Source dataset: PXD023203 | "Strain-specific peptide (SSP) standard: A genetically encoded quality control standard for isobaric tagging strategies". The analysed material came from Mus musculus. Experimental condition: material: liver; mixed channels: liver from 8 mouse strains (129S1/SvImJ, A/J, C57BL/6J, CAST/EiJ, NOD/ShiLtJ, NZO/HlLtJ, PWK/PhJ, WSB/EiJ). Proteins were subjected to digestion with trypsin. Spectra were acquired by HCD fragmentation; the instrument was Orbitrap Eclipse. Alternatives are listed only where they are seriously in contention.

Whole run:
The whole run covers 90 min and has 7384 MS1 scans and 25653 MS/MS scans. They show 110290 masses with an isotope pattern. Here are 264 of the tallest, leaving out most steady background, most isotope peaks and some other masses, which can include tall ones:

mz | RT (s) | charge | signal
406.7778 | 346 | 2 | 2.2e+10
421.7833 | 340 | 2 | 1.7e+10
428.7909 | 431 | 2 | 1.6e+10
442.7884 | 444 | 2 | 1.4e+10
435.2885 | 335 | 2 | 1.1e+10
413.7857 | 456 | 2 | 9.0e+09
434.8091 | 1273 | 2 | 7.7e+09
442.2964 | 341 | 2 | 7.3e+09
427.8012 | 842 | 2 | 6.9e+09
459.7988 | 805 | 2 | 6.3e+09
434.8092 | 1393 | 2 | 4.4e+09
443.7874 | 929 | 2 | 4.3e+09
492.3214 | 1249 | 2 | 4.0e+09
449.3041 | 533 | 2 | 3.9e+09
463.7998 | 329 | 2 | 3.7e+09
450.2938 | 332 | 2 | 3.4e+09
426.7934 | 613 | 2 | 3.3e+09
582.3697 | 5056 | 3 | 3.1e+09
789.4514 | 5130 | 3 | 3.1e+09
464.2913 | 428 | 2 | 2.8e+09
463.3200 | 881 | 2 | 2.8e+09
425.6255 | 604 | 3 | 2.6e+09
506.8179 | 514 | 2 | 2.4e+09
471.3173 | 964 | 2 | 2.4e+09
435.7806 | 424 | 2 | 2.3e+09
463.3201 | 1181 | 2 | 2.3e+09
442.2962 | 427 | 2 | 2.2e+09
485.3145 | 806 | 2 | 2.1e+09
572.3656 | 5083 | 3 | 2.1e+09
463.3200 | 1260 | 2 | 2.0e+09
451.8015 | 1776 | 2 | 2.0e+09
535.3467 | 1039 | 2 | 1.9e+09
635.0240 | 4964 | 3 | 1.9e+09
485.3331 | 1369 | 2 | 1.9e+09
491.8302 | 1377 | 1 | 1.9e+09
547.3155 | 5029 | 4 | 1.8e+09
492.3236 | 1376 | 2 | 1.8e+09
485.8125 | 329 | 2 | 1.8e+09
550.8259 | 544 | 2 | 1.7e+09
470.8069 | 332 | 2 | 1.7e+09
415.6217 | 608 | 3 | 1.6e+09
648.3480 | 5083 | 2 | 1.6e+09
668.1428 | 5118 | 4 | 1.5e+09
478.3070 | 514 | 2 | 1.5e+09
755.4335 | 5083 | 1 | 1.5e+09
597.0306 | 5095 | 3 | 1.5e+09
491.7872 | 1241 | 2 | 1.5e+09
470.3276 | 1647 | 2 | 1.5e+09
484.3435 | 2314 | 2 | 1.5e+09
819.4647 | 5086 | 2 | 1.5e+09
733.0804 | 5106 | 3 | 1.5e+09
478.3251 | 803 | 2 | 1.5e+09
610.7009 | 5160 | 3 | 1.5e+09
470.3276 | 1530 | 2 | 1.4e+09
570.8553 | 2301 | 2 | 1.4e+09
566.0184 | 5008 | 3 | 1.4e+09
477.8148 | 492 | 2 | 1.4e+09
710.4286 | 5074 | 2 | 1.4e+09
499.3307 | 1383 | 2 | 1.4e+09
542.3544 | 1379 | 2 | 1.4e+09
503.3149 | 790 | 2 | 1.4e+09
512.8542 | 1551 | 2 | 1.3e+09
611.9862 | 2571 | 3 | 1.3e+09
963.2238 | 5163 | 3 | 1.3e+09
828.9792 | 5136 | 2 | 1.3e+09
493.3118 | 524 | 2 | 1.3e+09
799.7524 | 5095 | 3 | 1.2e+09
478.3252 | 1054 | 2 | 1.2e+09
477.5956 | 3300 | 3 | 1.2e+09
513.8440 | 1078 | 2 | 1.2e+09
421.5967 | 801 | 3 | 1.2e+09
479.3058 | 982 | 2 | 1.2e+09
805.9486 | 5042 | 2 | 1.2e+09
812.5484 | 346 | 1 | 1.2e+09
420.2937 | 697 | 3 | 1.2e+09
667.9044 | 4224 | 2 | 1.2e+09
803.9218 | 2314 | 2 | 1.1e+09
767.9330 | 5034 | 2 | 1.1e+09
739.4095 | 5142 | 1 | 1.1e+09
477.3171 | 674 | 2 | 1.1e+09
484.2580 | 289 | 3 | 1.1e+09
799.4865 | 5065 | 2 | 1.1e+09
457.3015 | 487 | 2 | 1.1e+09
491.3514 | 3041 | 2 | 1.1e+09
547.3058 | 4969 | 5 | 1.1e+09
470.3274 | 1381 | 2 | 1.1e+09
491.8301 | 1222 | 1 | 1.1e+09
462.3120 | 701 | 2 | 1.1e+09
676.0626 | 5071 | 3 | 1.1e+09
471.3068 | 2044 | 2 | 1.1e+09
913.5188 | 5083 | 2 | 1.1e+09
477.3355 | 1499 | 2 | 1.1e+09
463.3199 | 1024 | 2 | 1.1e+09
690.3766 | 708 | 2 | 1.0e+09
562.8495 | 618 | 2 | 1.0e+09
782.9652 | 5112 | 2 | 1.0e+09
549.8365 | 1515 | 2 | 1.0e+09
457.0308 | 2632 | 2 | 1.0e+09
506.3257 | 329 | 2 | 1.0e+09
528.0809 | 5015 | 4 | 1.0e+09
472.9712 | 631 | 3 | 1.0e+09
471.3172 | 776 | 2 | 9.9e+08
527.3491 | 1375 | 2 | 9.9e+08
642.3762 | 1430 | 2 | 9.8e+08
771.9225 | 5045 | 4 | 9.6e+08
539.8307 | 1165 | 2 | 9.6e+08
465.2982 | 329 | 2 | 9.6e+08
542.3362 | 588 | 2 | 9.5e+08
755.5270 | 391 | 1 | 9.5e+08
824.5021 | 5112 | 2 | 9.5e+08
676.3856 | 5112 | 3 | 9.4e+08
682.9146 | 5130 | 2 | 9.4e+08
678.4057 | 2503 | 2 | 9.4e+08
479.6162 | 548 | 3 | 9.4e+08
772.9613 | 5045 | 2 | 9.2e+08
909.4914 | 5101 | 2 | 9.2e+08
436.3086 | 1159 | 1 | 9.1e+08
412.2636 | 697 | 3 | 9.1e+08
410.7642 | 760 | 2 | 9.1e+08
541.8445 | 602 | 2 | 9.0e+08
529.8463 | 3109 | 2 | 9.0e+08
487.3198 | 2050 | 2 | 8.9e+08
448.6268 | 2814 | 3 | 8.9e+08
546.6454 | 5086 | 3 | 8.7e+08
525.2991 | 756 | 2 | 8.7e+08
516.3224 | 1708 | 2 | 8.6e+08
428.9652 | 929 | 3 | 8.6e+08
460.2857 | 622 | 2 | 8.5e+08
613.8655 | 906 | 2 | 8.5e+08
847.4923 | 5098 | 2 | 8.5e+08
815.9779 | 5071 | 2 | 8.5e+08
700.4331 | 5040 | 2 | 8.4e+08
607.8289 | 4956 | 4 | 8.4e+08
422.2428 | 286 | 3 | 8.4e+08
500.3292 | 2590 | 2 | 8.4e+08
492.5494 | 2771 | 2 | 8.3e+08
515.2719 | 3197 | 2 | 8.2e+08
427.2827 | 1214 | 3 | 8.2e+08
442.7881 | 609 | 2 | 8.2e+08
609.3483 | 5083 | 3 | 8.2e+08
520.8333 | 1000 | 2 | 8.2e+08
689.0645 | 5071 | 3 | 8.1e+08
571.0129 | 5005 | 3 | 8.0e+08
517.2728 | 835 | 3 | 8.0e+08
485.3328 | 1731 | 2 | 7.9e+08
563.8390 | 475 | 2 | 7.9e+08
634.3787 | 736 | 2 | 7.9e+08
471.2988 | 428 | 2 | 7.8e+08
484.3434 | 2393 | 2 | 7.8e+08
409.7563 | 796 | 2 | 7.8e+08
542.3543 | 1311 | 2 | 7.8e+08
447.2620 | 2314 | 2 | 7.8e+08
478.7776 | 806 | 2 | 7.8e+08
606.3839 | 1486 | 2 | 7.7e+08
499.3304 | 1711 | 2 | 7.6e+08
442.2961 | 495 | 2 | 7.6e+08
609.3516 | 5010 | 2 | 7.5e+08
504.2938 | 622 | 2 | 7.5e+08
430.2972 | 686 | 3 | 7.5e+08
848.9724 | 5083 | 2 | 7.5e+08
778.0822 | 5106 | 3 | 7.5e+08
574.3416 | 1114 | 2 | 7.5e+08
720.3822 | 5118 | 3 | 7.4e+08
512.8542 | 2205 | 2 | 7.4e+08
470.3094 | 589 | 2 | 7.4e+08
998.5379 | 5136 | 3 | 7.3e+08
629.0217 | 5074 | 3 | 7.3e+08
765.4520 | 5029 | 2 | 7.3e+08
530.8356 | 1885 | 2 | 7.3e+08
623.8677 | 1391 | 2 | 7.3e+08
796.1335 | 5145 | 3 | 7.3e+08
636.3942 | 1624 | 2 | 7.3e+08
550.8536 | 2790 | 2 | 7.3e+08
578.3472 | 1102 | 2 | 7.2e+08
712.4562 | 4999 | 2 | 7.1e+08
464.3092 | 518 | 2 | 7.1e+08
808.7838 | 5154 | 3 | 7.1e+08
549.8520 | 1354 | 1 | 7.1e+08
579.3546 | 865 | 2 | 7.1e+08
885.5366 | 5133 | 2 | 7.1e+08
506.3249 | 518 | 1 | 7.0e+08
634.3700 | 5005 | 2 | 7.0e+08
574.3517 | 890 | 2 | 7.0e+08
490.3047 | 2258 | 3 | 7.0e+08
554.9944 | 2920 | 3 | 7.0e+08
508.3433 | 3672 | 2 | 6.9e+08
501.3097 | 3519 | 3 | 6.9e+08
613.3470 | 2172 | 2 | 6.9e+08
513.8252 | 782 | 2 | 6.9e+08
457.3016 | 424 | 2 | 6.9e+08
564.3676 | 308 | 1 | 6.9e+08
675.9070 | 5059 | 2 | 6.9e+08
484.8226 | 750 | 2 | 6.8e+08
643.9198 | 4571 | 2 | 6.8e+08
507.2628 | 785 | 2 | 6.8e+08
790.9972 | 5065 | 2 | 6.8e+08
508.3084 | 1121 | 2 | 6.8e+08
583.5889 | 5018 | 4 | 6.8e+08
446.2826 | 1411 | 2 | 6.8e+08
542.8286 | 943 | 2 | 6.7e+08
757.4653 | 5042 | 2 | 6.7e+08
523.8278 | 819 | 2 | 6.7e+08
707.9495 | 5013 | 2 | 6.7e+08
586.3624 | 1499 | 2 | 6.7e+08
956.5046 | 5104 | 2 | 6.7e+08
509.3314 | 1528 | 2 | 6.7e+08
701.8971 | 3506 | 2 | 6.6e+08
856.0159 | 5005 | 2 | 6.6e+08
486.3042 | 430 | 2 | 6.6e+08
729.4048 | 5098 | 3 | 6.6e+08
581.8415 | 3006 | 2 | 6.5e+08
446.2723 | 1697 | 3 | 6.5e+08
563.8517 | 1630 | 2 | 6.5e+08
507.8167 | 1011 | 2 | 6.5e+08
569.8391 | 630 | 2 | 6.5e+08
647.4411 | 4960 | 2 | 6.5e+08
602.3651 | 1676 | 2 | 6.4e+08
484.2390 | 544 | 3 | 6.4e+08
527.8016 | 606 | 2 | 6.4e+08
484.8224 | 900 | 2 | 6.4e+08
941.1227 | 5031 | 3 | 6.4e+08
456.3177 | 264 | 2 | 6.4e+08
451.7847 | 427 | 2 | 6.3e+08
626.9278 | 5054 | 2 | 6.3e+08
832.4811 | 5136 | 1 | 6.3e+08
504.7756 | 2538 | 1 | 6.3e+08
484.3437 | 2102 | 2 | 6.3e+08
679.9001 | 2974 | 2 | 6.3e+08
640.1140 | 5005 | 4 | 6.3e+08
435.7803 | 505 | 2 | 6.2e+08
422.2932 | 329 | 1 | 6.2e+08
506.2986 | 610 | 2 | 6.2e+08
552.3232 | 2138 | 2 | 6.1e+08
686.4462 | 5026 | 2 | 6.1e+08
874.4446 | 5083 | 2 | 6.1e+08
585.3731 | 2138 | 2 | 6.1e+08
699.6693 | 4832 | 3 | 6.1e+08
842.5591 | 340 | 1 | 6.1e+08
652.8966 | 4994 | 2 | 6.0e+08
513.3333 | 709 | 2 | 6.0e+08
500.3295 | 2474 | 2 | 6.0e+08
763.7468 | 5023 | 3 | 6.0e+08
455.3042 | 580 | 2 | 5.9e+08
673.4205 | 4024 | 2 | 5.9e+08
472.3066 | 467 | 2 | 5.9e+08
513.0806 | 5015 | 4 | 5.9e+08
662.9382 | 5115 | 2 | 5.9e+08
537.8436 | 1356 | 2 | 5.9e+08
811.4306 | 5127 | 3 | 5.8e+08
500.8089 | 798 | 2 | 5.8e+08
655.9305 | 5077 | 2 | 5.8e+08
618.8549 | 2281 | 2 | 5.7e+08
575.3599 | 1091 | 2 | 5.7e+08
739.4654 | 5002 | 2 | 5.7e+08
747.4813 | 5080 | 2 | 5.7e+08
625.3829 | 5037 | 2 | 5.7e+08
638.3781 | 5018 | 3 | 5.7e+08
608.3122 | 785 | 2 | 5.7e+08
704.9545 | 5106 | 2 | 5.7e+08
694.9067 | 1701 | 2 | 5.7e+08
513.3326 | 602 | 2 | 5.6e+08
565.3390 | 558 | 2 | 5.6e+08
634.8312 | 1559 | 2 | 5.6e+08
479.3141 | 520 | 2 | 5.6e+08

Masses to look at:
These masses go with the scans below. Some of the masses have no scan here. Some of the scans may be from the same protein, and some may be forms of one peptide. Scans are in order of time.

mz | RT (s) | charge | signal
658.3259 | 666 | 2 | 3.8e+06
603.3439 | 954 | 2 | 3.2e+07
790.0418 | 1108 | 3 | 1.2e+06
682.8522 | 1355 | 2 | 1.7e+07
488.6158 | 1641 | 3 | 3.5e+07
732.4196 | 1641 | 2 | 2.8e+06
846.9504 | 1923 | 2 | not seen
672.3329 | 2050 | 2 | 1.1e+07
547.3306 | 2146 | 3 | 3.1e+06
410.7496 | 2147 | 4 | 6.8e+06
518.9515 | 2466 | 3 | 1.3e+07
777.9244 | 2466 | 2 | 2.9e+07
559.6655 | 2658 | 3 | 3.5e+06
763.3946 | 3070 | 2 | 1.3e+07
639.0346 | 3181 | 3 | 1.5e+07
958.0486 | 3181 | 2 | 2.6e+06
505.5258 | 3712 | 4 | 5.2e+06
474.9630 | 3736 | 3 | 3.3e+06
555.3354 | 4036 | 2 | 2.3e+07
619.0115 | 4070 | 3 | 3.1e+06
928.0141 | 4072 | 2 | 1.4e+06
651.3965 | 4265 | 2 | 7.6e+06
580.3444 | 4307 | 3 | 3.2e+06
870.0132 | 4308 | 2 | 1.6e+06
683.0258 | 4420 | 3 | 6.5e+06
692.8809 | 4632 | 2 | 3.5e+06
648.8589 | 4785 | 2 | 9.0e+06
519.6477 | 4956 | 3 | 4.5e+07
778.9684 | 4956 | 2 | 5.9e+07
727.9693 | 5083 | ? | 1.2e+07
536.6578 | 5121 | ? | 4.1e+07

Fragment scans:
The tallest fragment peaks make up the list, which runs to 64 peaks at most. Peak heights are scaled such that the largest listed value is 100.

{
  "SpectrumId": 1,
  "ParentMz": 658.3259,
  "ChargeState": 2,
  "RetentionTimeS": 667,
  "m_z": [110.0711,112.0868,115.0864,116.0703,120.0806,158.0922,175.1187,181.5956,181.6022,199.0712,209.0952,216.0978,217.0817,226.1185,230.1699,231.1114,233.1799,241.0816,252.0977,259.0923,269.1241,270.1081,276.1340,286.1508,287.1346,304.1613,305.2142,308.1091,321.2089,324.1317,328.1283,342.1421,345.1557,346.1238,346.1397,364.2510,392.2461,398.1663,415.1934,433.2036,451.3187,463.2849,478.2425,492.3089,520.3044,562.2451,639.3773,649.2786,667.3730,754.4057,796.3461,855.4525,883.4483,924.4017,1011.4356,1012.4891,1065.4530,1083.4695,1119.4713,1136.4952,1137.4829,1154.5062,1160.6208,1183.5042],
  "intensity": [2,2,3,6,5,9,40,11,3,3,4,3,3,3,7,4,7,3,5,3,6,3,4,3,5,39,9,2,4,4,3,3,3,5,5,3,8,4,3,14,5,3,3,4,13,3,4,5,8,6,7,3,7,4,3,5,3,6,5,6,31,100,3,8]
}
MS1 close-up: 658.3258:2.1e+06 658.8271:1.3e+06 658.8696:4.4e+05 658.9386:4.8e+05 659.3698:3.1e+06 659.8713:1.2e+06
Top hit: (tmtpro)-SQFSEEER
Confidence: almost certain
Protein: N-fatty-acyl-amino acid synthase/hydrolase PM20D1 (Pm20d1, Q8C165)
Marked peaks: 112.09 [imm R-NH3], 120.08 [imm F], 158.09 [y1-NH3], 175.12 [y1], 286.15 [y2-H2O], 287.13 [y2-NH3], 304.16 [y2], 305.21 [whole tag], 346.12 [internal SEE], 364.25 [a1], 392.25 [b1], 415.19 [y3-H2O], 433.20 [y3], 492.31 [a2], 520.30 [b2], 562.25 [y4], 639.38 [a3], 649.28 [y5], 667.37 [b3], 754.41 [b4], 796.35 [y6], 855.45 [a5], 883.45 [b5], 924.40 [y7], 1012.49 [b6]

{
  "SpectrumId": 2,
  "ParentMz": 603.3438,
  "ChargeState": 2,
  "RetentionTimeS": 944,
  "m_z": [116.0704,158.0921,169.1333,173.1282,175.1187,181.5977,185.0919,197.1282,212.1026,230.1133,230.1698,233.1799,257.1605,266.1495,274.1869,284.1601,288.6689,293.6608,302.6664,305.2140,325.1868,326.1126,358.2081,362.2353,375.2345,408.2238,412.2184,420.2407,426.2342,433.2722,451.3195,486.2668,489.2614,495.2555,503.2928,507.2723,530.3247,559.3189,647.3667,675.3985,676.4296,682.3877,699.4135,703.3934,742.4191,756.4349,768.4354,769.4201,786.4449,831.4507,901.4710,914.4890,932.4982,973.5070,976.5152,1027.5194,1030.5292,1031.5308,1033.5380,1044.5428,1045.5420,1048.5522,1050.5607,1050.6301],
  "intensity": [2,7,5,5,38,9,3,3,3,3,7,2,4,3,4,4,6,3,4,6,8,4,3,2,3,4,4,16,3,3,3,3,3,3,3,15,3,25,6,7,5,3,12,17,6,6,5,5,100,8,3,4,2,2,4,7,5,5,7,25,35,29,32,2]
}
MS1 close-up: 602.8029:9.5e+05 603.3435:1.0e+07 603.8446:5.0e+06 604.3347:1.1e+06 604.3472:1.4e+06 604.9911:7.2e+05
Top hit: (tmtpro)-DSPVQTVR
Confidence: almost certain
Protein: Alanine--glyoxylate aminotransferase 2, mitochondrial (Agxt2, Q3UEG6)
Marked peaks: 158.09 [y1-NH3], 169.13 [internal PV-CO], 175.12 [y1], 185.09 [internal SP], 197.13 [internal PV], 212.10 [internal QT-H2O], 230.11 [internal QT], 257.16 [y2-NH3], 266.15 [internal SPV-H2O], 274.19 [y2], 284.16 [internal SPV], 305.21 [whole tag], 325.19 [internal PVQ], 358.21 [y3-NH3], 375.23 [y3], 412.22 [internal SPVQ], 420.24 [b1], 426.23 [internal PVQT], 486.27 [y4-NH3], 489.26 [b2-H2O], 503.29 [y4], 507.27 [b2], 675.40 [a4], 682.39 [y6-NH3], 699.41 [y6], 703.39 [b4], 768.44 [y7-H2O], 769.42 [y7-NH3], 786.44 [y7], 831.45 [b5], 914.49 [b6-H2O], 932.50 [b6]

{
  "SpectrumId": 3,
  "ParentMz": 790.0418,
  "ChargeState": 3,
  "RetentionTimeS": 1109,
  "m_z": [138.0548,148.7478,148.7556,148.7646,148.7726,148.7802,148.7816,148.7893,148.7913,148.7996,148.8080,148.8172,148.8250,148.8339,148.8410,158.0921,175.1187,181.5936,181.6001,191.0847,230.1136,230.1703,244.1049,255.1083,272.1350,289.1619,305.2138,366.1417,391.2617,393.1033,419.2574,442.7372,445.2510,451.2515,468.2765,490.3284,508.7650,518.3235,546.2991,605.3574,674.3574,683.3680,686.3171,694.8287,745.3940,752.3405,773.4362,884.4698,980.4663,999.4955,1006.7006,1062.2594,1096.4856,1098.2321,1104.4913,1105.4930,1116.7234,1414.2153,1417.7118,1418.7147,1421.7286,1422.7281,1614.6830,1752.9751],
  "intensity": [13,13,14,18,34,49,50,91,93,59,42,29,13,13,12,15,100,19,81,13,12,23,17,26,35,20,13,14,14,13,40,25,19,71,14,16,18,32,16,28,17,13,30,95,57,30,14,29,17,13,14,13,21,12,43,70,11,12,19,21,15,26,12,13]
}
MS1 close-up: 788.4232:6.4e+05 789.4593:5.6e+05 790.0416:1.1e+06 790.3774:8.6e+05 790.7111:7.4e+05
Top hit: (tmtpro)-NVSMEDNEEDRAQTGVNR
Confidence: almost certain
Protein: Tryptophan 2,3-dioxygenase (Tdo2, P48776)
Marked peaks: 158.09 [y1-NH3], 175.12 [y1], 230.11 [internal QT], 272.14 [y2-NH3], 289.16 [y2], 305.21 [whole tag], 391.26 [a1], 419.26 [b1], 442.74 [y8-NH3^2+], 445.25 [y4], 451.25 [y8^2+], 490.33 [a2], 508.77 [y9^2+], 518.32 [b2], 546.30 [y5], 605.36 [b3], 674.36 [y6], 686.32 [y12-NH3^2+], 694.83 [y12^2+], 745.39 [y7], 752.34 [y13^2+], 884.47 [y8-NH3], 980.47 [b6], 999.50 [y9-NH3]

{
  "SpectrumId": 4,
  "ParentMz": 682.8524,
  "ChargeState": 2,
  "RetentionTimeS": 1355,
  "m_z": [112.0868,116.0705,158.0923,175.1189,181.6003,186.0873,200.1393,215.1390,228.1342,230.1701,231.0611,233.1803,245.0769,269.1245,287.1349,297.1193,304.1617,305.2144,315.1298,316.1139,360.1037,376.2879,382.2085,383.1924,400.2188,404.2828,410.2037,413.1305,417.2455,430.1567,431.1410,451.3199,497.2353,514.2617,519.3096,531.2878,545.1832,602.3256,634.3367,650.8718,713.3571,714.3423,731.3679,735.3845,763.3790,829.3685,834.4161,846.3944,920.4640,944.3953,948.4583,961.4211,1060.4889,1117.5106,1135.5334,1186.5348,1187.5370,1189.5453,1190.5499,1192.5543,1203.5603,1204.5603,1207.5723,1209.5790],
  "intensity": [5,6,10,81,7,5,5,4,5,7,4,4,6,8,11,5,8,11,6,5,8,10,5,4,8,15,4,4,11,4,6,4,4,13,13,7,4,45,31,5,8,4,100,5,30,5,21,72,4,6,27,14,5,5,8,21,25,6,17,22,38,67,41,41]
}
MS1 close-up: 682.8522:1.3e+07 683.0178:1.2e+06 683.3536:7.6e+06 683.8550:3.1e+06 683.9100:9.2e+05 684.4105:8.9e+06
Top hit: (tmtpro)-VDDEANLER
Confidence: almost certain
Protein: All-trans-retinol dehydrogenase [NAD(+)] ADH4 (Adh4, Q9QYY9)
Marked peaks: 112.09 [imm R-NH3], 158.09 [y1-NH3], 175.12 [y1], 186.09 [internal AN], 200.14 [internal NL-CO], 228.13 [internal NL], 231.06 [internal DD], 245.08 [internal DE], 287.13 [y2-NH3], 297.12 [internal EAN-H2O], 304.16 [y2], 305.21 [whole tag], 315.13 [internal EAN], 316.11 [internal DEA], 360.10 [internal DDE], 376.29 [a1], 400.22 [y3-NH3], 404.28 [b1], 417.25 [y3], 430.16 [internal DEAN], 431.14 [internal DDEA], 514.26 [y4-NH3], 519.31 [b2], 531.29 [y4], 602.33 [y5], 634.34 [b3], 713.36 [y6-H2O], 714.34 [y6-NH3], 731.37 [y6], 735.38 [a4], 763.38 [b4], 829.37 [y7-NH3], 834.42 [b5], 846.39 [y7], 920.46 [a6], 944.40 [y8-NH3], 948.46 [b6], 961.42 [y8]

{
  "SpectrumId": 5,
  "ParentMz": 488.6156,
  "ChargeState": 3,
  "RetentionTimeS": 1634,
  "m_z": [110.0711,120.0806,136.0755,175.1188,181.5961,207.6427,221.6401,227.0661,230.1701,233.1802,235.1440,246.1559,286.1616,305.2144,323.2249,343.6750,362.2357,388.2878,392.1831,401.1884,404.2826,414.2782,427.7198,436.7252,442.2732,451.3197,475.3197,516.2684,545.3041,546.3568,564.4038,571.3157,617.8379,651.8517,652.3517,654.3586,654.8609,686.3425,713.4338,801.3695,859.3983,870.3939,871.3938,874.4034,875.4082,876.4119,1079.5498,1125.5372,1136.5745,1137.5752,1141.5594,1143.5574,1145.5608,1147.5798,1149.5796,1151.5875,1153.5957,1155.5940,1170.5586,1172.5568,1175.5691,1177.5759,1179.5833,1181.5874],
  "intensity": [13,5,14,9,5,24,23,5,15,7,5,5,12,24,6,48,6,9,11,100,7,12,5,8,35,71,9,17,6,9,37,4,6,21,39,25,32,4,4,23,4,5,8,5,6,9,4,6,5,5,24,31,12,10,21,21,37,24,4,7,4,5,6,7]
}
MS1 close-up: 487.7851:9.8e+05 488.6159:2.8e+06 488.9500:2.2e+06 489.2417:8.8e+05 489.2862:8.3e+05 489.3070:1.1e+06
Top hit: (tmtpro)-HEDDVLK(tmtpro)
Confidence: almost certain
Protein: Cytochrome P450 CYP4F15 (Cyp4f15, Q99N18)
Marked peaks: 110.07 [imm H], 221.64 [b1^2+], 286.16 [b2^2+], 305.21 [whole tag], 343.68 [b3^2+], 392.18 [b4-H2O^2+], 401.19 [b4^2+], 414.28 [a1], 442.27 [b1], 451.32 [y1], 564.40 [y2], 571.32 [b2], 686.34 [b3], 801.37 [b4]

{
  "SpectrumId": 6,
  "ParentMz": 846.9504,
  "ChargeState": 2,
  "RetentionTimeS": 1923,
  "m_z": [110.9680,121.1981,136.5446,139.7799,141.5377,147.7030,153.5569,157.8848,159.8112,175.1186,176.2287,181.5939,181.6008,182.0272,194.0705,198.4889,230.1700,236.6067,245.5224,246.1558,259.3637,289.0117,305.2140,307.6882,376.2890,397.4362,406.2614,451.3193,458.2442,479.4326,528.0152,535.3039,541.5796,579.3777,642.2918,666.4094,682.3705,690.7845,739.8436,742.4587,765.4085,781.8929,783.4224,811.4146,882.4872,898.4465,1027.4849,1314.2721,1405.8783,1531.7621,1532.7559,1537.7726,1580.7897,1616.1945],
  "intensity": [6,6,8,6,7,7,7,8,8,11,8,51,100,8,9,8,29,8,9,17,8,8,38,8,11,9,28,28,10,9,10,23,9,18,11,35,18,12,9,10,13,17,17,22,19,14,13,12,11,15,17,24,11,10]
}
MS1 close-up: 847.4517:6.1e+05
Top hit: (tmtpro)-TEFESESQK(tmtpro)
Confidence: almost certain
Protein: Melanoma inhibitory activity protein 2 (Mia2, Q91ZV0)
Marked peaks: 305.21 [whole tag], 406.26 [b1], 451.32 [y1], 535.30 [b2], 579.38 [y2], 666.41 [y3], 682.37 [b3], 783.42 [a4], 811.41 [b4], 882.49 [y5], 898.45 [b5], 1027.48 [b6]

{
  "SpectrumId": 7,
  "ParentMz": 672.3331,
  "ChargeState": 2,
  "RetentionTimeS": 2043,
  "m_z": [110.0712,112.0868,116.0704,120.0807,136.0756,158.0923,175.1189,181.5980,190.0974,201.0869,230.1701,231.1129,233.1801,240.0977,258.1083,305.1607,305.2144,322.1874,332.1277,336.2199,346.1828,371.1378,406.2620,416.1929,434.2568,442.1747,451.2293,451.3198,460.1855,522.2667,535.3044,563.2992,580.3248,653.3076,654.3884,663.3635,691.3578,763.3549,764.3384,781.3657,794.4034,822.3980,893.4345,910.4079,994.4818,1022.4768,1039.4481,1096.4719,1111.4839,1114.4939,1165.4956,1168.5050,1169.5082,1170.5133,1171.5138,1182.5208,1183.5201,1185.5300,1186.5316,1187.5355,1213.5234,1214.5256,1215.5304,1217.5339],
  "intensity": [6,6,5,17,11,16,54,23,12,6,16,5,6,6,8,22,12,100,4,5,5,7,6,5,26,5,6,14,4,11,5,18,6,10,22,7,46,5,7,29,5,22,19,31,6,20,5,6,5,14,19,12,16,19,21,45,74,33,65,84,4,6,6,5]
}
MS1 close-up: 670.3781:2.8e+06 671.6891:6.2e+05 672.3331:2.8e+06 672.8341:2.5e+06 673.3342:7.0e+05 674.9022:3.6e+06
Top hit: (tmtpro)-EEQMAEFR
Confidence: almost certain
Protein: Tryptophan 2,3-dioxygenase (Tdo2, P48776)
Marked peaks: 112.09 [imm R-NH3], 120.08 [imm F], 158.09 [y1-NH3], 175.12 [y1], 201.09 [internal AE], 240.10 [internal EQ-H2O], 258.11 [internal EQ], 305.16 [y2-NH3], 305.21 [whole tag], 322.19 [y2], 332.13 [internal MAE], 406.26 [a1], 434.26 [b1], 451.23 [y3], 460.19 [internal EQMA], 522.27 [y4], 535.30 [a2], 563.30 [b2], 653.31 [y5], 663.36 [a3], 691.36 [b3], 763.35 [y6-H2O], 764.34 [y6-NH3], 781.37 [y6], 794.40 [a4], 822.40 [b4], 893.43 [b5], 910.41 [y7], 994.48 [a6], 1022.48 [b6]

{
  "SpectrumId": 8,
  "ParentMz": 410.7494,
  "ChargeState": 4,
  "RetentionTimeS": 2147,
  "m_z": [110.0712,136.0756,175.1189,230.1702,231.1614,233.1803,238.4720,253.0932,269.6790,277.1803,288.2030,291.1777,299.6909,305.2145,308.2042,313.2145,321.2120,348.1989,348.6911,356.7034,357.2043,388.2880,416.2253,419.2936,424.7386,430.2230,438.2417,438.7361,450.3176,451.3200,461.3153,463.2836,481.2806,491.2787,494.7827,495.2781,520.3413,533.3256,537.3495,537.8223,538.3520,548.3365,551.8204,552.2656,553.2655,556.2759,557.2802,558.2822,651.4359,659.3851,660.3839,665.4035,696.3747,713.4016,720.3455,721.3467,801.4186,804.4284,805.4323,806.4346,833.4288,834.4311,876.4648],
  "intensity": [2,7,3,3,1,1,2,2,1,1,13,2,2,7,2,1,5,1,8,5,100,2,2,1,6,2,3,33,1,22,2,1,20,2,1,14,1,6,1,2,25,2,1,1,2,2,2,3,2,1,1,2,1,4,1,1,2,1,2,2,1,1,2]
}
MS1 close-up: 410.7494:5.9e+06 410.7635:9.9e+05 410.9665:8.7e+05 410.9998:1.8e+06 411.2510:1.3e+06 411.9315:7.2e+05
Top hit: (tmtpro)-RHDYLLSK(tmtpro)
Confidence: almost certain
Protein: Tryptophan 2,3-dioxygenase (Tdo2, P48776)
Marked peaks: 110.07 [imm H], 136.08 [imm Y], 231.16 [b1^2+], 238.47 [b3^3+], 253.09 [internal HD], 269.68 [y2^2+], 291.18 [b2-NH3^2+], 299.69 [b2^2+], 305.21 [whole tag], 348.20 [b3-H2O^2+], 348.69 [b3-NH3^2+], 357.20 [b3^2+], 430.22 [b4-NH3^2+], 438.74 [b4^2+], 451.32 [y1], 461.32 [b1], 495.28 [b5^2+], 520.34 [y2-H2O], 538.35 [y2], 551.82 [b6^2+], 651.44 [y3], 696.37 [b3-NH3], 713.40 [b3], 876.46 [b4]

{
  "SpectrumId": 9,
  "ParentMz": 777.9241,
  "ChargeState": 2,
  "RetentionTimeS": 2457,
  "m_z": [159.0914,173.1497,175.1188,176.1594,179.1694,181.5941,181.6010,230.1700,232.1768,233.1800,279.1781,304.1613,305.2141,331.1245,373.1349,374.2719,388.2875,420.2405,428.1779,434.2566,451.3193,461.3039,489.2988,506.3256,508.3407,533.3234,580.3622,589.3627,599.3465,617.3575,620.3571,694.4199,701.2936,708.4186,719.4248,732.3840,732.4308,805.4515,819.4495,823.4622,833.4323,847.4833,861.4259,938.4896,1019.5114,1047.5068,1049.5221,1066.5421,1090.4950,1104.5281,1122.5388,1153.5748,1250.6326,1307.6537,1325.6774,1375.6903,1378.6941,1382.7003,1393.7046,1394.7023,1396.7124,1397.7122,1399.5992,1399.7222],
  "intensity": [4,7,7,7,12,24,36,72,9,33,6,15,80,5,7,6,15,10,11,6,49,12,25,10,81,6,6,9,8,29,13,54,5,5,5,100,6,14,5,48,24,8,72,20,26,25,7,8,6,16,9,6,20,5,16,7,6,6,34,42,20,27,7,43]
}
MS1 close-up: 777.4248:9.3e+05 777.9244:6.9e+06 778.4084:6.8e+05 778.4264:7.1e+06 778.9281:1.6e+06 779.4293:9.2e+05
Top hit: (tmtpro)-PSQDEWGK(tmtpro)
Confidence: almost certain
Protein: Ferritin light chain 1 (Ftl1, P29391)
Marked peaks: 159.09 [imm W], 305.21 [whole tag], 331.12 [internal SQD], 373.13 [internal QDE], 374.27 [a1], 451.32 [y1], 461.30 [a2], 489.30 [b2], 508.34 [y2], 589.36 [a3], 599.35 [b3-H2O], 617.36 [b3], 694.42 [y3], 732.38 [b4], 805.45 [y4-H2O], 823.46 [y4], 833.43 [a5], 861.43 [b5], 938.49 [y5], 1019.51 [a6], 1047.51 [b6], 1049.52 [y6-NH3], 1066.54 [y6], 1104.53 [b7], 1153.57 [y7]

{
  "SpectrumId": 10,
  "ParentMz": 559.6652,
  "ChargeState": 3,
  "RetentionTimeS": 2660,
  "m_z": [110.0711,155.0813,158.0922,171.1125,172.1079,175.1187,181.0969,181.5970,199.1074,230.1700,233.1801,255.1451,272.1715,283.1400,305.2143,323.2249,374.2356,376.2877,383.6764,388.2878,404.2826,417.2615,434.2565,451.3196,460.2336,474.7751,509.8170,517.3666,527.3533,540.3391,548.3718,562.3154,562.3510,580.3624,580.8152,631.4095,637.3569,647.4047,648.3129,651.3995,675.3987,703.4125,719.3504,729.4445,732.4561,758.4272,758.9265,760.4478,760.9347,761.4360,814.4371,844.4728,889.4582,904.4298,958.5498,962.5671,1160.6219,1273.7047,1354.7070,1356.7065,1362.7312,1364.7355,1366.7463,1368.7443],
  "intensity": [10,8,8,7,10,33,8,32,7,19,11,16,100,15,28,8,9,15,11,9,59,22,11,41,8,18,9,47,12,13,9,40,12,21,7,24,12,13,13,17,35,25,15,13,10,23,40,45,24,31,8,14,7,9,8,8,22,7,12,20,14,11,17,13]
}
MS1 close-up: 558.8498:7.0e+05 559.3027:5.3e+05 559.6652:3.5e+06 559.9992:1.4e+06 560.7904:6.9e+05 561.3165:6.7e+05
Top hit: (tmtpro)-VLPDDK(tmtpro)EPR
Confidence: almost certain
Protein: Cytochrome P450 CYP4F15 (Cyp4f15, Q99N18)
Marked peaks: 158.09 [y1-NH3], 175.12 [y1], 255.15 [y2-NH3], 272.17 [y2], 305.21 [whole tag], 376.29 [a1], 404.28 [b1], 417.26 [y4^2+], 474.78 [y5^2+], 517.37 [b2], 580.82 [y7^2+], 637.36 [y8^2+], 703.41 [b7^2+], 729.44 [b4], 844.47 [b5], 889.46 [internal PDDK(tmtpro)E], 1160.62 [y7], 1273.70 [y8]

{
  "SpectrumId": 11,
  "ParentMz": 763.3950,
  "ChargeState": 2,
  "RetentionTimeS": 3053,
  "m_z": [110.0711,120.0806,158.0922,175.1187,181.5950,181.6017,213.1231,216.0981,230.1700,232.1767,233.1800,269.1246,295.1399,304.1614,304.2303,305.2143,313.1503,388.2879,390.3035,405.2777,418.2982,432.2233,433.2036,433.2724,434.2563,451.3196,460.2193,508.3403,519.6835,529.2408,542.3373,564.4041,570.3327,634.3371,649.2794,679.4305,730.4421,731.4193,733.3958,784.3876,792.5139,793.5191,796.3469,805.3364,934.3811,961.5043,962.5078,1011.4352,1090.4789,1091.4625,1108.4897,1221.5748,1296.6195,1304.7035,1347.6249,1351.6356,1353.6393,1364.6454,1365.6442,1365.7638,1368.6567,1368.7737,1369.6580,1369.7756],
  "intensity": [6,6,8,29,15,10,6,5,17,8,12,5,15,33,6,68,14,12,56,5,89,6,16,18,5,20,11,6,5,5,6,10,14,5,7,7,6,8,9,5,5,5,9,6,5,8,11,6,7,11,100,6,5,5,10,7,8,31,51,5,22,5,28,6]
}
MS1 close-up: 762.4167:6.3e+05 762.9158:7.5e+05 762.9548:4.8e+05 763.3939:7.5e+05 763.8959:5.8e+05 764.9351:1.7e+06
Relative to scan 1, the neutral mass is about 210.14 Da heavier. Shared peaks include scan 1's y1, y2, y3, y5 and y6. Shifted by that mass: that scan's b2 to 730.44 (b4 here).
Top hit: (tmtpro)-IPSQFSEEER
Confidence: almost certain
Protein: N-fatty-acyl-amino acid synthase/hydrolase PM20D1 (Pm20d1, Q8C165)
Marked peaks: 120.08 [imm F], 158.09 [y1-NH3], 175.12 [y1], 216.10 [internal SQ], 295.14 [internal PSQ-H2O], 304.16 [y2], 305.21 [whole tag], 313.15 [internal PSQ], 390.30 [a1], 418.30 [b1], 433.20 [y3], 460.22 [internal PSQF], 649.28 [y5], 730.44 [b4], 796.35 [y6], 1011.44 [y8], 1090.48 [y9-H2O], 1091.46 [y9-NH3], 1108.49 [y9]

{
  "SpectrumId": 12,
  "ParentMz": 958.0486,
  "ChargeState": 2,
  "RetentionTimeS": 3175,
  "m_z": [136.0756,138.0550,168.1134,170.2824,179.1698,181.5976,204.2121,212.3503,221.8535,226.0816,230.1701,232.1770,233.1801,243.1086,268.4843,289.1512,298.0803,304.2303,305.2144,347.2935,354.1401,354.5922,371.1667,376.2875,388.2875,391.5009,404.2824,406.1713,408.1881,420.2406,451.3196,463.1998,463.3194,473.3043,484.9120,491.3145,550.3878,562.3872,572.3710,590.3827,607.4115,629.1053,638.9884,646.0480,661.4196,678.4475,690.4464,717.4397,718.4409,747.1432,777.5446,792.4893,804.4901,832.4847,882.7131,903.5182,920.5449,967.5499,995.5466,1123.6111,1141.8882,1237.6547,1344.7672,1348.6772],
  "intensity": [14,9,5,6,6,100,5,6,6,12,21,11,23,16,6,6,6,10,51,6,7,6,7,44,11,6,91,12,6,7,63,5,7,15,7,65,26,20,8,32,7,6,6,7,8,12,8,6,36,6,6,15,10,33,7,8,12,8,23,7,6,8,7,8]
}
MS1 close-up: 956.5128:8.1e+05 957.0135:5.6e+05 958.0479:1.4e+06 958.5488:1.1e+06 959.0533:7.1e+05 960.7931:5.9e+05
Top hit: (tmtpro)-VSVQNYQNQVK(tmtpro)
Confidence: almost certain
Protein: N-fatty-acyl-amino acid synthase/hydrolase PM20D1 (Pm20d1, Q8C165)
Marked peaks: 136.08 [imm Y], 243.11 [internal QN], 305.21 [whole tag], 371.17 [internal QNQ], 376.29 [a1], 404.28 [b1], 406.17 [internal QNY], 451.32 [y1], 463.32 [a2], 473.30 [b2-H2O], 491.31 [b2], 550.39 [y2], 562.39 [a3], 572.37 [b3-H2O], 590.38 [b3], 661.42 [y3-NH3], 678.45 [y3], 690.45 [a4], 718.44 [b4], 792.49 [y4], 804.49 [a5], 832.48 [b5], 903.52 [y5-NH3], 920.54 [y5], 967.55 [a6], 995.55 [b6], 1123.61 [b7], 1237.65 [b8], 1348.68 [b9-NH3]

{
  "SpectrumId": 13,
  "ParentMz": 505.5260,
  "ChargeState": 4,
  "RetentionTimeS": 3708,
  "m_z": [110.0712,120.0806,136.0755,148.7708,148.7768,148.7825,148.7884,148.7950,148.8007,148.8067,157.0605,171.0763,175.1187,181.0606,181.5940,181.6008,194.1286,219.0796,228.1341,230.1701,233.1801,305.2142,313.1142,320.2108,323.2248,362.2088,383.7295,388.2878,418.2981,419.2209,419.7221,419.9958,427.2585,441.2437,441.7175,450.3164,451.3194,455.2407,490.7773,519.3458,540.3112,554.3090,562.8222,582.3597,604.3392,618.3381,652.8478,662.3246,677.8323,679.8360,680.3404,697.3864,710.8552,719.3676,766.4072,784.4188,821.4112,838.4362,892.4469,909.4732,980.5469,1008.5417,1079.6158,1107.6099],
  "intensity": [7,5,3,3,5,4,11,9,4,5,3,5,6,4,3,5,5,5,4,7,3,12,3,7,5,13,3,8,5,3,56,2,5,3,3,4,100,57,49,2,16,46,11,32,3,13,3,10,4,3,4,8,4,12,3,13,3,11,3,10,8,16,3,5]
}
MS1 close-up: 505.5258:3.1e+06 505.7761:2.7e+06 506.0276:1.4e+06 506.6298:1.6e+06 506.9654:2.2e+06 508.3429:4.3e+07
Top hit: (tmtpro)-RFDDAVVQSDMK(tmtpro)
Confidence: almost certain
Protein: Heat shock cognate 71 kDa protein (Hspa8, P63017)
Marked peaks: 120.08 [imm F], 228.13 [internal VQ], 305.21 [whole tag], 362.21 [b3^2+], 419.72 [b4^2+], 451.32 [y1], 455.24 [b5^2+], 554.31 [b7^2+], 582.36 [y2], 618.34 [b8^2+], 652.85 [b9-H2O^2+], 697.39 [y3], 710.86 [b10-NH3^2+], 719.37 [b10^2+], 766.41 [y4-H2O], 784.42 [y4], 821.41 [b4-NH3], 838.44 [b4], 892.45 [b5-NH3], 909.47 [b5], 980.55 [a6], 1008.54 [b6], 1079.62 [a7], 1107.61 [b7]

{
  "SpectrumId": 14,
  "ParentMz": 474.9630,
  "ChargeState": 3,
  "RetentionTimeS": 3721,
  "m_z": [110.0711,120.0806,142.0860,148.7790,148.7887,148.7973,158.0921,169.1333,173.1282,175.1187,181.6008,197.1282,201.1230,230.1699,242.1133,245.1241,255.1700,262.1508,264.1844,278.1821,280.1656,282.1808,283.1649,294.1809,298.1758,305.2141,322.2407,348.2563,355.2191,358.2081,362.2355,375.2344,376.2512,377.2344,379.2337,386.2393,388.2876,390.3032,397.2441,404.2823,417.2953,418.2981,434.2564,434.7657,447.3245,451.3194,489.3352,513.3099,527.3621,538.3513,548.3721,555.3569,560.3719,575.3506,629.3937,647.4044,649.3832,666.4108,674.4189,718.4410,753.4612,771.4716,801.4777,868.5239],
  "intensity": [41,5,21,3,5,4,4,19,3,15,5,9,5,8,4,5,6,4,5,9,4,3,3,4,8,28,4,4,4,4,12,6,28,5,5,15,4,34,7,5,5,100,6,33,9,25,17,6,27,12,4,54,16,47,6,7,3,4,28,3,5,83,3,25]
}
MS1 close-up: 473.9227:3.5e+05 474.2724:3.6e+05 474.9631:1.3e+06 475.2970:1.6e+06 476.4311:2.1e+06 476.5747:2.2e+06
Top hit: (tmtpro)-LHPPVTVISR
Confidence: almost certain
Protein: Cytochrome P450 CYP4F15 (Cyp4f15, Q99N18)
Marked peaks: 110.07 [imm H], 158.09 [y1-NH3], 169.13 [internal PV-CO], 173.13 [internal VT-CO], 175.12 [y1], 197.13 [internal PV], 201.12 [internal VT], 245.12 [y2-NH3], 262.15 [y2], 278.18 [b2^2+], 280.17 [internal PVT-H2O], 294.18 [internal PPV], 298.18 [internal PVT], 305.21 [whole tag], 358.21 [y3-NH3], 375.23 [y3], 377.23 [y7-H2O^2+], 386.24 [y7^2+], 390.30 [a1], 397.24 [internal PVTV], 418.30 [b1], 434.77 [y8^2+], 527.36 [a2], 555.36 [b2], 575.35 [y5], 674.42 [y6], 753.46 [y7-H2O], 771.47 [y7], 868.52 [y8]

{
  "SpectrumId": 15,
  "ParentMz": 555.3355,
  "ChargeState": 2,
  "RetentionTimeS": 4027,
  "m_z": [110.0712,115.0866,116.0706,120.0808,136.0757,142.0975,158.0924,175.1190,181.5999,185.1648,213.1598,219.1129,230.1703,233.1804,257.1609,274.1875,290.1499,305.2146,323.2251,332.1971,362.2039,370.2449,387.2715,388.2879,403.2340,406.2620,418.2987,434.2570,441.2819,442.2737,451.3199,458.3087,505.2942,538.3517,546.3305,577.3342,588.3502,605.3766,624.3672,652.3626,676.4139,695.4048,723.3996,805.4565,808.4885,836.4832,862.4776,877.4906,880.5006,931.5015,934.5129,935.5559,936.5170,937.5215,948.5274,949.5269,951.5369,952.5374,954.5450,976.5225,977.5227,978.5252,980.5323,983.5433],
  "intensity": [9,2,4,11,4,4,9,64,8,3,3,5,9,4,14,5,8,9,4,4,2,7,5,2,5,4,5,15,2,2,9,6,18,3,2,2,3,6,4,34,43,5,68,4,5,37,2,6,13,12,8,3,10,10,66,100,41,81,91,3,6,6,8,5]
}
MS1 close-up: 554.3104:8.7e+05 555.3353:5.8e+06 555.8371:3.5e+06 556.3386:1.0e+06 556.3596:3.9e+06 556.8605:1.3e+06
Top hit: (tmtpro)-EAFALVR
Confidence: almost certain
Protein: Alanine--glyoxylate aminotransferase 2, mitochondrial (Agxt2, Q3UEG6)
Marked peaks: 120.08 [imm F], 158.09 [y1-NH3], 175.12 [y1], 257.16 [y2-NH3], 274.19 [y2], 290.15 [internal AFA], 305.21 [whole tag], 332.20 [internal FAL], 370.24 [y3-NH3], 387.27 [y3], 403.23 [internal AFAL], 406.26 [a1], 434.26 [b1], 441.28 [y4-NH3], 458.31 [y4], 505.29 [b2], 546.33 [prec-H2O^2+], 588.35 [y5-NH3], 605.38 [y5], 624.37 [a3], 652.36 [b3], 676.41 [y6], 695.40 [a4], 723.40 [b4], 808.49 [a5], 836.48 [b5], 935.56 [b6]

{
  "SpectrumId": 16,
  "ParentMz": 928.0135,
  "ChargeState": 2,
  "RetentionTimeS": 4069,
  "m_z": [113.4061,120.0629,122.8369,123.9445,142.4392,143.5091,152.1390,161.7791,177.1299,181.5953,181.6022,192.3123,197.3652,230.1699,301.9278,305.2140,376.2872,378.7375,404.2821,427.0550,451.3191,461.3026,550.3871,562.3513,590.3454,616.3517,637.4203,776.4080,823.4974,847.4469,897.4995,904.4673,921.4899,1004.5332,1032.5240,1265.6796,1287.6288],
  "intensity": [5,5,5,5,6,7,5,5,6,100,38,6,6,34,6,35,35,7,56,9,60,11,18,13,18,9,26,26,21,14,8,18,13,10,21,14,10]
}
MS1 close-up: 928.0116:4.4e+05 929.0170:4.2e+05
Top hit: (tmtpro)-VGEGEAGQWSVK(tmtpro)
Confidence: almost certain
Protein: Hexokinase-4 (Gck, P52792)
Marked peaks: 305.21 [whole tag], 376.29 [a1], 404.28 [b1], 451.32 [y1], 461.30 [b2], 550.39 [y2], 562.35 [a3], 590.35 [b3], 637.42 [y3], 776.41 [b5], 823.50 [y4], 847.45 [b6], 904.47 [b7], 1004.53 [a8], 1032.52 [b8], 1265.68 [y9], 1287.63 [b10-H2O]

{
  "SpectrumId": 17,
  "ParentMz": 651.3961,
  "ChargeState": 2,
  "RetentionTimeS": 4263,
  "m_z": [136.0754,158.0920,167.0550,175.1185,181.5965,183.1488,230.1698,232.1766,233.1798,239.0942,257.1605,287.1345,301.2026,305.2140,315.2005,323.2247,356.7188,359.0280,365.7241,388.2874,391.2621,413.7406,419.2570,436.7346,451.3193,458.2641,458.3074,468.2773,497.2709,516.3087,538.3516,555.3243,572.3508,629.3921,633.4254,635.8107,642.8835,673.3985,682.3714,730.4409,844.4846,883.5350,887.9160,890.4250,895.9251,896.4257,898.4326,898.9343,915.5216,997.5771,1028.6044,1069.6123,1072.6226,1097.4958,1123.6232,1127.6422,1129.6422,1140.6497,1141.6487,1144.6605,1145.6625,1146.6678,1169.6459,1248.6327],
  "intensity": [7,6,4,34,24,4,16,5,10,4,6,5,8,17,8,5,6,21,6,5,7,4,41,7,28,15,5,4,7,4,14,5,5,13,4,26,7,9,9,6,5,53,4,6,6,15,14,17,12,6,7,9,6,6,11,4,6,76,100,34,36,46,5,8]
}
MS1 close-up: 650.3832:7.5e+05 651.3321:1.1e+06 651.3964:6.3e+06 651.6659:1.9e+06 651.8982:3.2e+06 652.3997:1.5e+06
Top hit: (tmtpro)-NPITNALVR
Confidence: almost certain
Protein: N-fatty-acyl-amino acid synthase/hydrolase PM20D1 (Pm20d1, Q8C165)
Marked peaks: 158.09 [y1-NH3], 175.12 [y1], 257.16 [y2-NH3], 287.13 [internal TNA], 305.21 [whole tag], 391.26 [a1], 419.26 [b1], 458.31 [y4], 497.27 [internal PITNA], 516.31 [b2], 555.32 [y5-NH3], 572.35 [y5], 629.39 [b3], 642.88 [prec-NH3^2+], 673.40 [y6], 730.44 [b4], 844.48 [b5], 883.54 [y8], 915.52 [b6], 1028.60 [b7]

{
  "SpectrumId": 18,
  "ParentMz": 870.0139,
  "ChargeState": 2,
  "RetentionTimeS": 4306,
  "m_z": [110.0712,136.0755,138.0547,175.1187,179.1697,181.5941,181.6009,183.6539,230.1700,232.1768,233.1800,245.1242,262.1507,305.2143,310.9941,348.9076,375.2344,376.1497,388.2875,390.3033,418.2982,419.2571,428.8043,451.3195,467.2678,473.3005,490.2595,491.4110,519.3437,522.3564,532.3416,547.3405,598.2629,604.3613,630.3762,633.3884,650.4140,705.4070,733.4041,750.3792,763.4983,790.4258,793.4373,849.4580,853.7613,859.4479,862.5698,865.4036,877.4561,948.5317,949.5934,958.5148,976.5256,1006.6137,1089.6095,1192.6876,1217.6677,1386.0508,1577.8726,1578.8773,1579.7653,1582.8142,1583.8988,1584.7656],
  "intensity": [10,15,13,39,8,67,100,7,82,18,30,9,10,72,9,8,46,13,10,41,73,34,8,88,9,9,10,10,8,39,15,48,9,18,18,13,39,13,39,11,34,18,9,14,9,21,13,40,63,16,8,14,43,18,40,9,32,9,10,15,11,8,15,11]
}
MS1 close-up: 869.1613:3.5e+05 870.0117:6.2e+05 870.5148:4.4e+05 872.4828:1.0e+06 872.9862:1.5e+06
Top hit: (tmtpro)-IEGEGSVLQAK(tmtpro)
Confidence: almost certain
Protein: Major vault protein (Mvp, Q9EQK5)
Marked peaks: 305.21 [whole tag], 390.30 [a1], 418.30 [b1], 451.32 [y1], 519.34 [a2], 522.36 [y2], 547.34 [b2], 604.36 [b3], 633.39 [y3-NH3], 650.41 [y3], 705.41 [a4], 733.40 [b4], 763.50 [y4], 790.43 [b5], 849.46 [a6], 859.45 [b6-H2O], 862.57 [y5], 877.46 [b6], 948.53 [a7], 949.59 [y6], 958.51 [b7-H2O], 976.53 [b7], 1006.61 [y7], 1089.61 [b8], 1192.69 [y9], 1217.67 [b9]

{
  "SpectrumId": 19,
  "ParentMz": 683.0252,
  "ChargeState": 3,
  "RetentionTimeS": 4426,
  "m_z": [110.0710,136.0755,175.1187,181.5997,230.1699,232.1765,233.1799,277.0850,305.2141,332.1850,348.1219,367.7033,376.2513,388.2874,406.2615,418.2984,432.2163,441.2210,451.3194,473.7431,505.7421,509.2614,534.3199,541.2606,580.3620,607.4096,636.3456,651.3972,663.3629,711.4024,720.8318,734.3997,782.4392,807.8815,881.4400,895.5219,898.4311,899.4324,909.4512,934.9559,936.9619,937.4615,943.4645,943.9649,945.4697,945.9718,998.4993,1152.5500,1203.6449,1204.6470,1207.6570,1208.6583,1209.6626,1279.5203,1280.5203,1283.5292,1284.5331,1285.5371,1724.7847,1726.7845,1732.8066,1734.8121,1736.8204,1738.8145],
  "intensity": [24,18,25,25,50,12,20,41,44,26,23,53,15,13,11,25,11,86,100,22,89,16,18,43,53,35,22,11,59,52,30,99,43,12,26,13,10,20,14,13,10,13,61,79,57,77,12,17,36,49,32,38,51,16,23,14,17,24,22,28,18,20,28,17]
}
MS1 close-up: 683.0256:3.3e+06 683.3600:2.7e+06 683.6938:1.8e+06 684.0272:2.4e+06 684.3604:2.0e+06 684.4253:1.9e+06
Top hit: (tmtpro)-TQEAM(ox)EAALAMEK(tmtpro)
Confidence: almost certain
Protein: Ferritin light chain 1 (Ftl1, P29391)
Marked peaks: 305.21 [whole tag], 348.12 [internal EAM(ox)], 406.26 [b1], 451.32 [y1], 534.32 [b2], 580.36 [y2], 663.36 [b3], 711.40 [y3], 734.40 [b4], 782.44 [y4], 881.44 [b5], 895.52 [y5], 1152.55 [b8]

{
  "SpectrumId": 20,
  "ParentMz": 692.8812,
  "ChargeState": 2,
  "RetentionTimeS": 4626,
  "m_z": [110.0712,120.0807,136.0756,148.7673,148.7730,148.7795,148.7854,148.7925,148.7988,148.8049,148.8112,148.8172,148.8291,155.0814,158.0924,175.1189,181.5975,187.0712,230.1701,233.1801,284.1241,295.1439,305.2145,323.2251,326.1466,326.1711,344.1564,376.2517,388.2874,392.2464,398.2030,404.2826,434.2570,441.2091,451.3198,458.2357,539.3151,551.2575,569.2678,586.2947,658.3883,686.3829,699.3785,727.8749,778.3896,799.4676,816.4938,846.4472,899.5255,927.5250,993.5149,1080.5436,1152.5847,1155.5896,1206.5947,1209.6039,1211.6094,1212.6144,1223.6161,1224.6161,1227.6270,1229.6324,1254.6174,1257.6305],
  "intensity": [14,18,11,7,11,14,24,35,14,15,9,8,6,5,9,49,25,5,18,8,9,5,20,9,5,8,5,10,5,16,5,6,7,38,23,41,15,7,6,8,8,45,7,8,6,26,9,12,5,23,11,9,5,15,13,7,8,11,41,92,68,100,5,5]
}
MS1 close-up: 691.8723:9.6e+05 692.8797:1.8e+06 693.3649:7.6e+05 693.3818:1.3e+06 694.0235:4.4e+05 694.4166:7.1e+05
Top hit: (tmtpro)-SFFLQPGER
Confidence: almost certain
Protein: Major vault protein (Mvp, Q9EQK5)
Marked peaks: 120.08 [imm F], 158.09 [y1-NH3], 175.12 [y1], 284.12 [internal PGE], 305.21 [whole tag], 344.16 [y3-NH3], 392.25 [b1], 441.21 [y4-NH3], 458.24 [y4], 539.32 [b2], 569.27 [y5-NH3], 586.29 [y5], 658.39 [a3], 686.38 [b3], 699.38 [y6], 799.47 [b4], 846.45 [y7], 899.53 [a5], 927.53 [b5], 993.51 [y8]

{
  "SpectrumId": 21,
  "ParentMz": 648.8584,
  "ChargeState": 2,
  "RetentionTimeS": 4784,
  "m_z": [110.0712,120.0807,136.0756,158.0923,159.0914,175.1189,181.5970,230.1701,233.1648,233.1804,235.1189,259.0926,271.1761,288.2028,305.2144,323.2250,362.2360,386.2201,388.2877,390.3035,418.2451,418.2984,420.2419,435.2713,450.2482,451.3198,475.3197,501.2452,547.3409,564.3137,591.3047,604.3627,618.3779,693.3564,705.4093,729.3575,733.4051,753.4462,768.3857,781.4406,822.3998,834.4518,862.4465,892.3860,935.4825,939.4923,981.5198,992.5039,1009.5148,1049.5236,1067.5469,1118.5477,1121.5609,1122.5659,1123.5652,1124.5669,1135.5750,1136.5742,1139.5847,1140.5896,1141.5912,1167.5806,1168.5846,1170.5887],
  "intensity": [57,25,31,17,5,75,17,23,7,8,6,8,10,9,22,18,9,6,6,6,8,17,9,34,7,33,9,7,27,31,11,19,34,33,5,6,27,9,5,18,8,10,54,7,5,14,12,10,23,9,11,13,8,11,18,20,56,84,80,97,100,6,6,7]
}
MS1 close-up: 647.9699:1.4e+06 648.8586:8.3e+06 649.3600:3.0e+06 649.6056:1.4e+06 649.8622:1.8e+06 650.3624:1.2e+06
Top hit: (tmtpro)-GLEEEFLR
Confidence: almost certain
Protein: Tryptophan 2,3-dioxygenase (Tdo2, P48776)
Marked peaks: 120.08 [imm F], 158.09 [y1-NH3], 175.12 [y1], 271.18 [y2-NH3], 288.20 [y2], 305.21 [whole tag], 362.24 [b1], 418.25 [y3-NH3], 435.27 [y3], 475.32 [b2], 564.31 [y4], 604.36 [b3], 693.36 [y5], 705.41 [a4], 733.41 [b4], 822.40 [y6], 834.45 [a5], 862.45 [b5], 935.48 [y7], 981.52 [a6], 1009.51 [b6]

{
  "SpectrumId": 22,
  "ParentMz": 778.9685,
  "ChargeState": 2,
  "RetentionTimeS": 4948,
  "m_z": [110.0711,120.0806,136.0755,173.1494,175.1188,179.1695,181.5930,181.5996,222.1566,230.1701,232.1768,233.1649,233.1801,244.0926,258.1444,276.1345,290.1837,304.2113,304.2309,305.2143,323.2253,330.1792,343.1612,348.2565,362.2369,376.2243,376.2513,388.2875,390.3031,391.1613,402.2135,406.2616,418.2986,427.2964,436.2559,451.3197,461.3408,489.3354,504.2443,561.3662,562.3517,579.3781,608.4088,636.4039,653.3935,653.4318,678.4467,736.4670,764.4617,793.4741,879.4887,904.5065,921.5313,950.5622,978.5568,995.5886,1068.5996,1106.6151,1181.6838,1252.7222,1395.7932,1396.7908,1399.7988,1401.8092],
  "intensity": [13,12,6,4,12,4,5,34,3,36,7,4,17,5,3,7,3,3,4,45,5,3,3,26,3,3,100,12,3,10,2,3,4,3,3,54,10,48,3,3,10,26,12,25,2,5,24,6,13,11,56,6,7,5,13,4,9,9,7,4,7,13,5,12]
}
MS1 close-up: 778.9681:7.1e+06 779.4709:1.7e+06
Top hit: (tmtpro)-ALFQDVQK(tmtpro)
Confidence: almost certain
Protein: Ferritin light chain 1 (Ftl1, P29391)
Marked peaks: 120.08 [imm F], 244.09 [internal QD], 276.13 [internal FQ], 305.21 [whole tag], 343.16 [internal QDV], 348.26 [a1], 376.25 [b1], 391.16 [internal FQD], 451.32 [y1], 461.34 [a2], 489.34 [b2], 504.24 [internal LFQD], 561.37 [y2-H2O], 562.35 [y2-NH3], 579.38 [y2], 608.41 [a3], 636.40 [b3], 678.45 [y3], 736.47 [a4], 764.46 [b4], 793.47 [y4], 879.49 [b5], 904.51 [y5-NH3], 921.53 [y5], 950.56 [a6], 978.56 [b6], 1068.60 [y6], 1106.62 [b7], 1181.68 [y7]

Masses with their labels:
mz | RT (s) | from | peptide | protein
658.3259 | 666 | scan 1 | (tmtpro)-SQFSEEER | Pm20d1
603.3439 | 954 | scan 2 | (tmtpro)-DSPVQTVR | Agxt2
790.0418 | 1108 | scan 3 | (tmtpro)-NVSMEDNEEDRAQTGVNR | Tdo2
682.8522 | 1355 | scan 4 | (tmtpro)-VDDEANLER | Adh4
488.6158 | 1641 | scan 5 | (tmtpro)-HEDDVLK(tmtpro) | Cyp4f15
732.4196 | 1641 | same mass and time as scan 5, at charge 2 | (tmtpro)-HEDDVLK(tmtpro) | Cyp4f15
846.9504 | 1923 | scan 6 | (tmtpro)-TEFESESQK(tmtpro) | Mia2
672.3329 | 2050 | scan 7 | (tmtpro)-EEQMAEFR | Tdo2
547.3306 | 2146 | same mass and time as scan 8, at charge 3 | (tmtpro)-RHDYLLSK(tmtpro) | Tdo2
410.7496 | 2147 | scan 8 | (tmtpro)-RHDYLLSK(tmtpro) | Tdo2
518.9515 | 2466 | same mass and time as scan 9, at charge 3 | (tmtpro)-PSQDEWGK(tmtpro) | Ftl1
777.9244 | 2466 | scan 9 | (tmtpro)-PSQDEWGK(tmtpro) | Ftl1
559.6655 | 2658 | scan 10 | (tmtpro)-VLPDDK(tmtpro)EPR | Cyp4f15
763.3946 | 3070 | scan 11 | (tmtpro)-IPSQFSEEER | Pm20d1
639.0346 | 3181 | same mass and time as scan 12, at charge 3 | (tmtpro)-VSVQNYQNQVK(tmtpro) | Pm20d1
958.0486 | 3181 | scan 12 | (tmtpro)-VSVQNYQNQVK(tmtpro) | Pm20d1
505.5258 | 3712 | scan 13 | (tmtpro)-RFDDAVVQSDMK(tmtpro) | Hspa8
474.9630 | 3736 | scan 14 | (tmtpro)-LHPPVTVISR | Cyp4f15
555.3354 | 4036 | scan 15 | (tmtpro)-EAFALVR | Agxt2
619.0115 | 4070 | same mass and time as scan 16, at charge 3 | (tmtpro)-VGEGEAGQWSVK(tmtpro) | Gck
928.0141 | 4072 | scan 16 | (tmtpro)-VGEGEAGQWSVK(tmtpro) | Gck
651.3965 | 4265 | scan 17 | (tmtpro)-NPITNALVR | Pm20d1
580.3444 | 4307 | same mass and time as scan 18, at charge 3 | (tmtpro)-IEGEGSVLQAK(tmtpro) | Mvp
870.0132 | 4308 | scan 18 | (tmtpro)-IEGEGSVLQAK(tmtpro) | Mvp
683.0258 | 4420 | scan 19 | (tmtpro)-TQEAM(ox)EAALAMEK(tmtpro) | Ftl1
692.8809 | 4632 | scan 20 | (tmtpro)-SFFLQPGER | Mvp
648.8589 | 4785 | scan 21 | (tmtpro)-GLEEEFLR | Tdo2
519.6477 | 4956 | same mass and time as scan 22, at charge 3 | (tmtpro)-ALFQDVQK(tmtpro) | Ftl1
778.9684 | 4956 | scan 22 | (tmtpro)-ALFQDVQK(tmtpro) | Ftl1
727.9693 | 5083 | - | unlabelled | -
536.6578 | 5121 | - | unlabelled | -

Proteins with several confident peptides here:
- Scans 1, 11, 12 and 17: 4 peptides of N-fatty-acyl-amino acid synthase/hydrolase PM20D1 (Pm20d1, Q8C165). These scans cover residues 39-48, 328-336 and 471-481 of its 503 residues.
- Scans 2 and 15: 2 peptides of Alanine--glyoxylate aminotransferase 2, mitochondrial (Agxt2, Q3UEG6). These scans cover residues 242-249 and 304-310 of its 513 residues.
- Scans 3, 7, 8 and 21: 4 peptides of Tryptophan 2,3-dioxygenase (Tdo2, P48776). These scans cover residues 17-34, 233-240, 251-258 and 272-279 of its 406 residues.
- Scans 5, 10 and 14: 3 peptides of Cytochrome P450 CYP4F15 (Cyp4f15, Q99N18). These scans cover residues 287-293, 403-412 and 503-511 of its 534 residues.
- Scans 9, 19 and 22: 3 peptides of Ferritin light chain 1 (Ftl1, P29391). These scans cover residues 77-105 of its 183 residues.
- Scans 18 and 20: 2 peptides of Major vault protein (Mvp, Q9EQK5). These scans cover residues 307-315 and 735-745 of its 861 residues.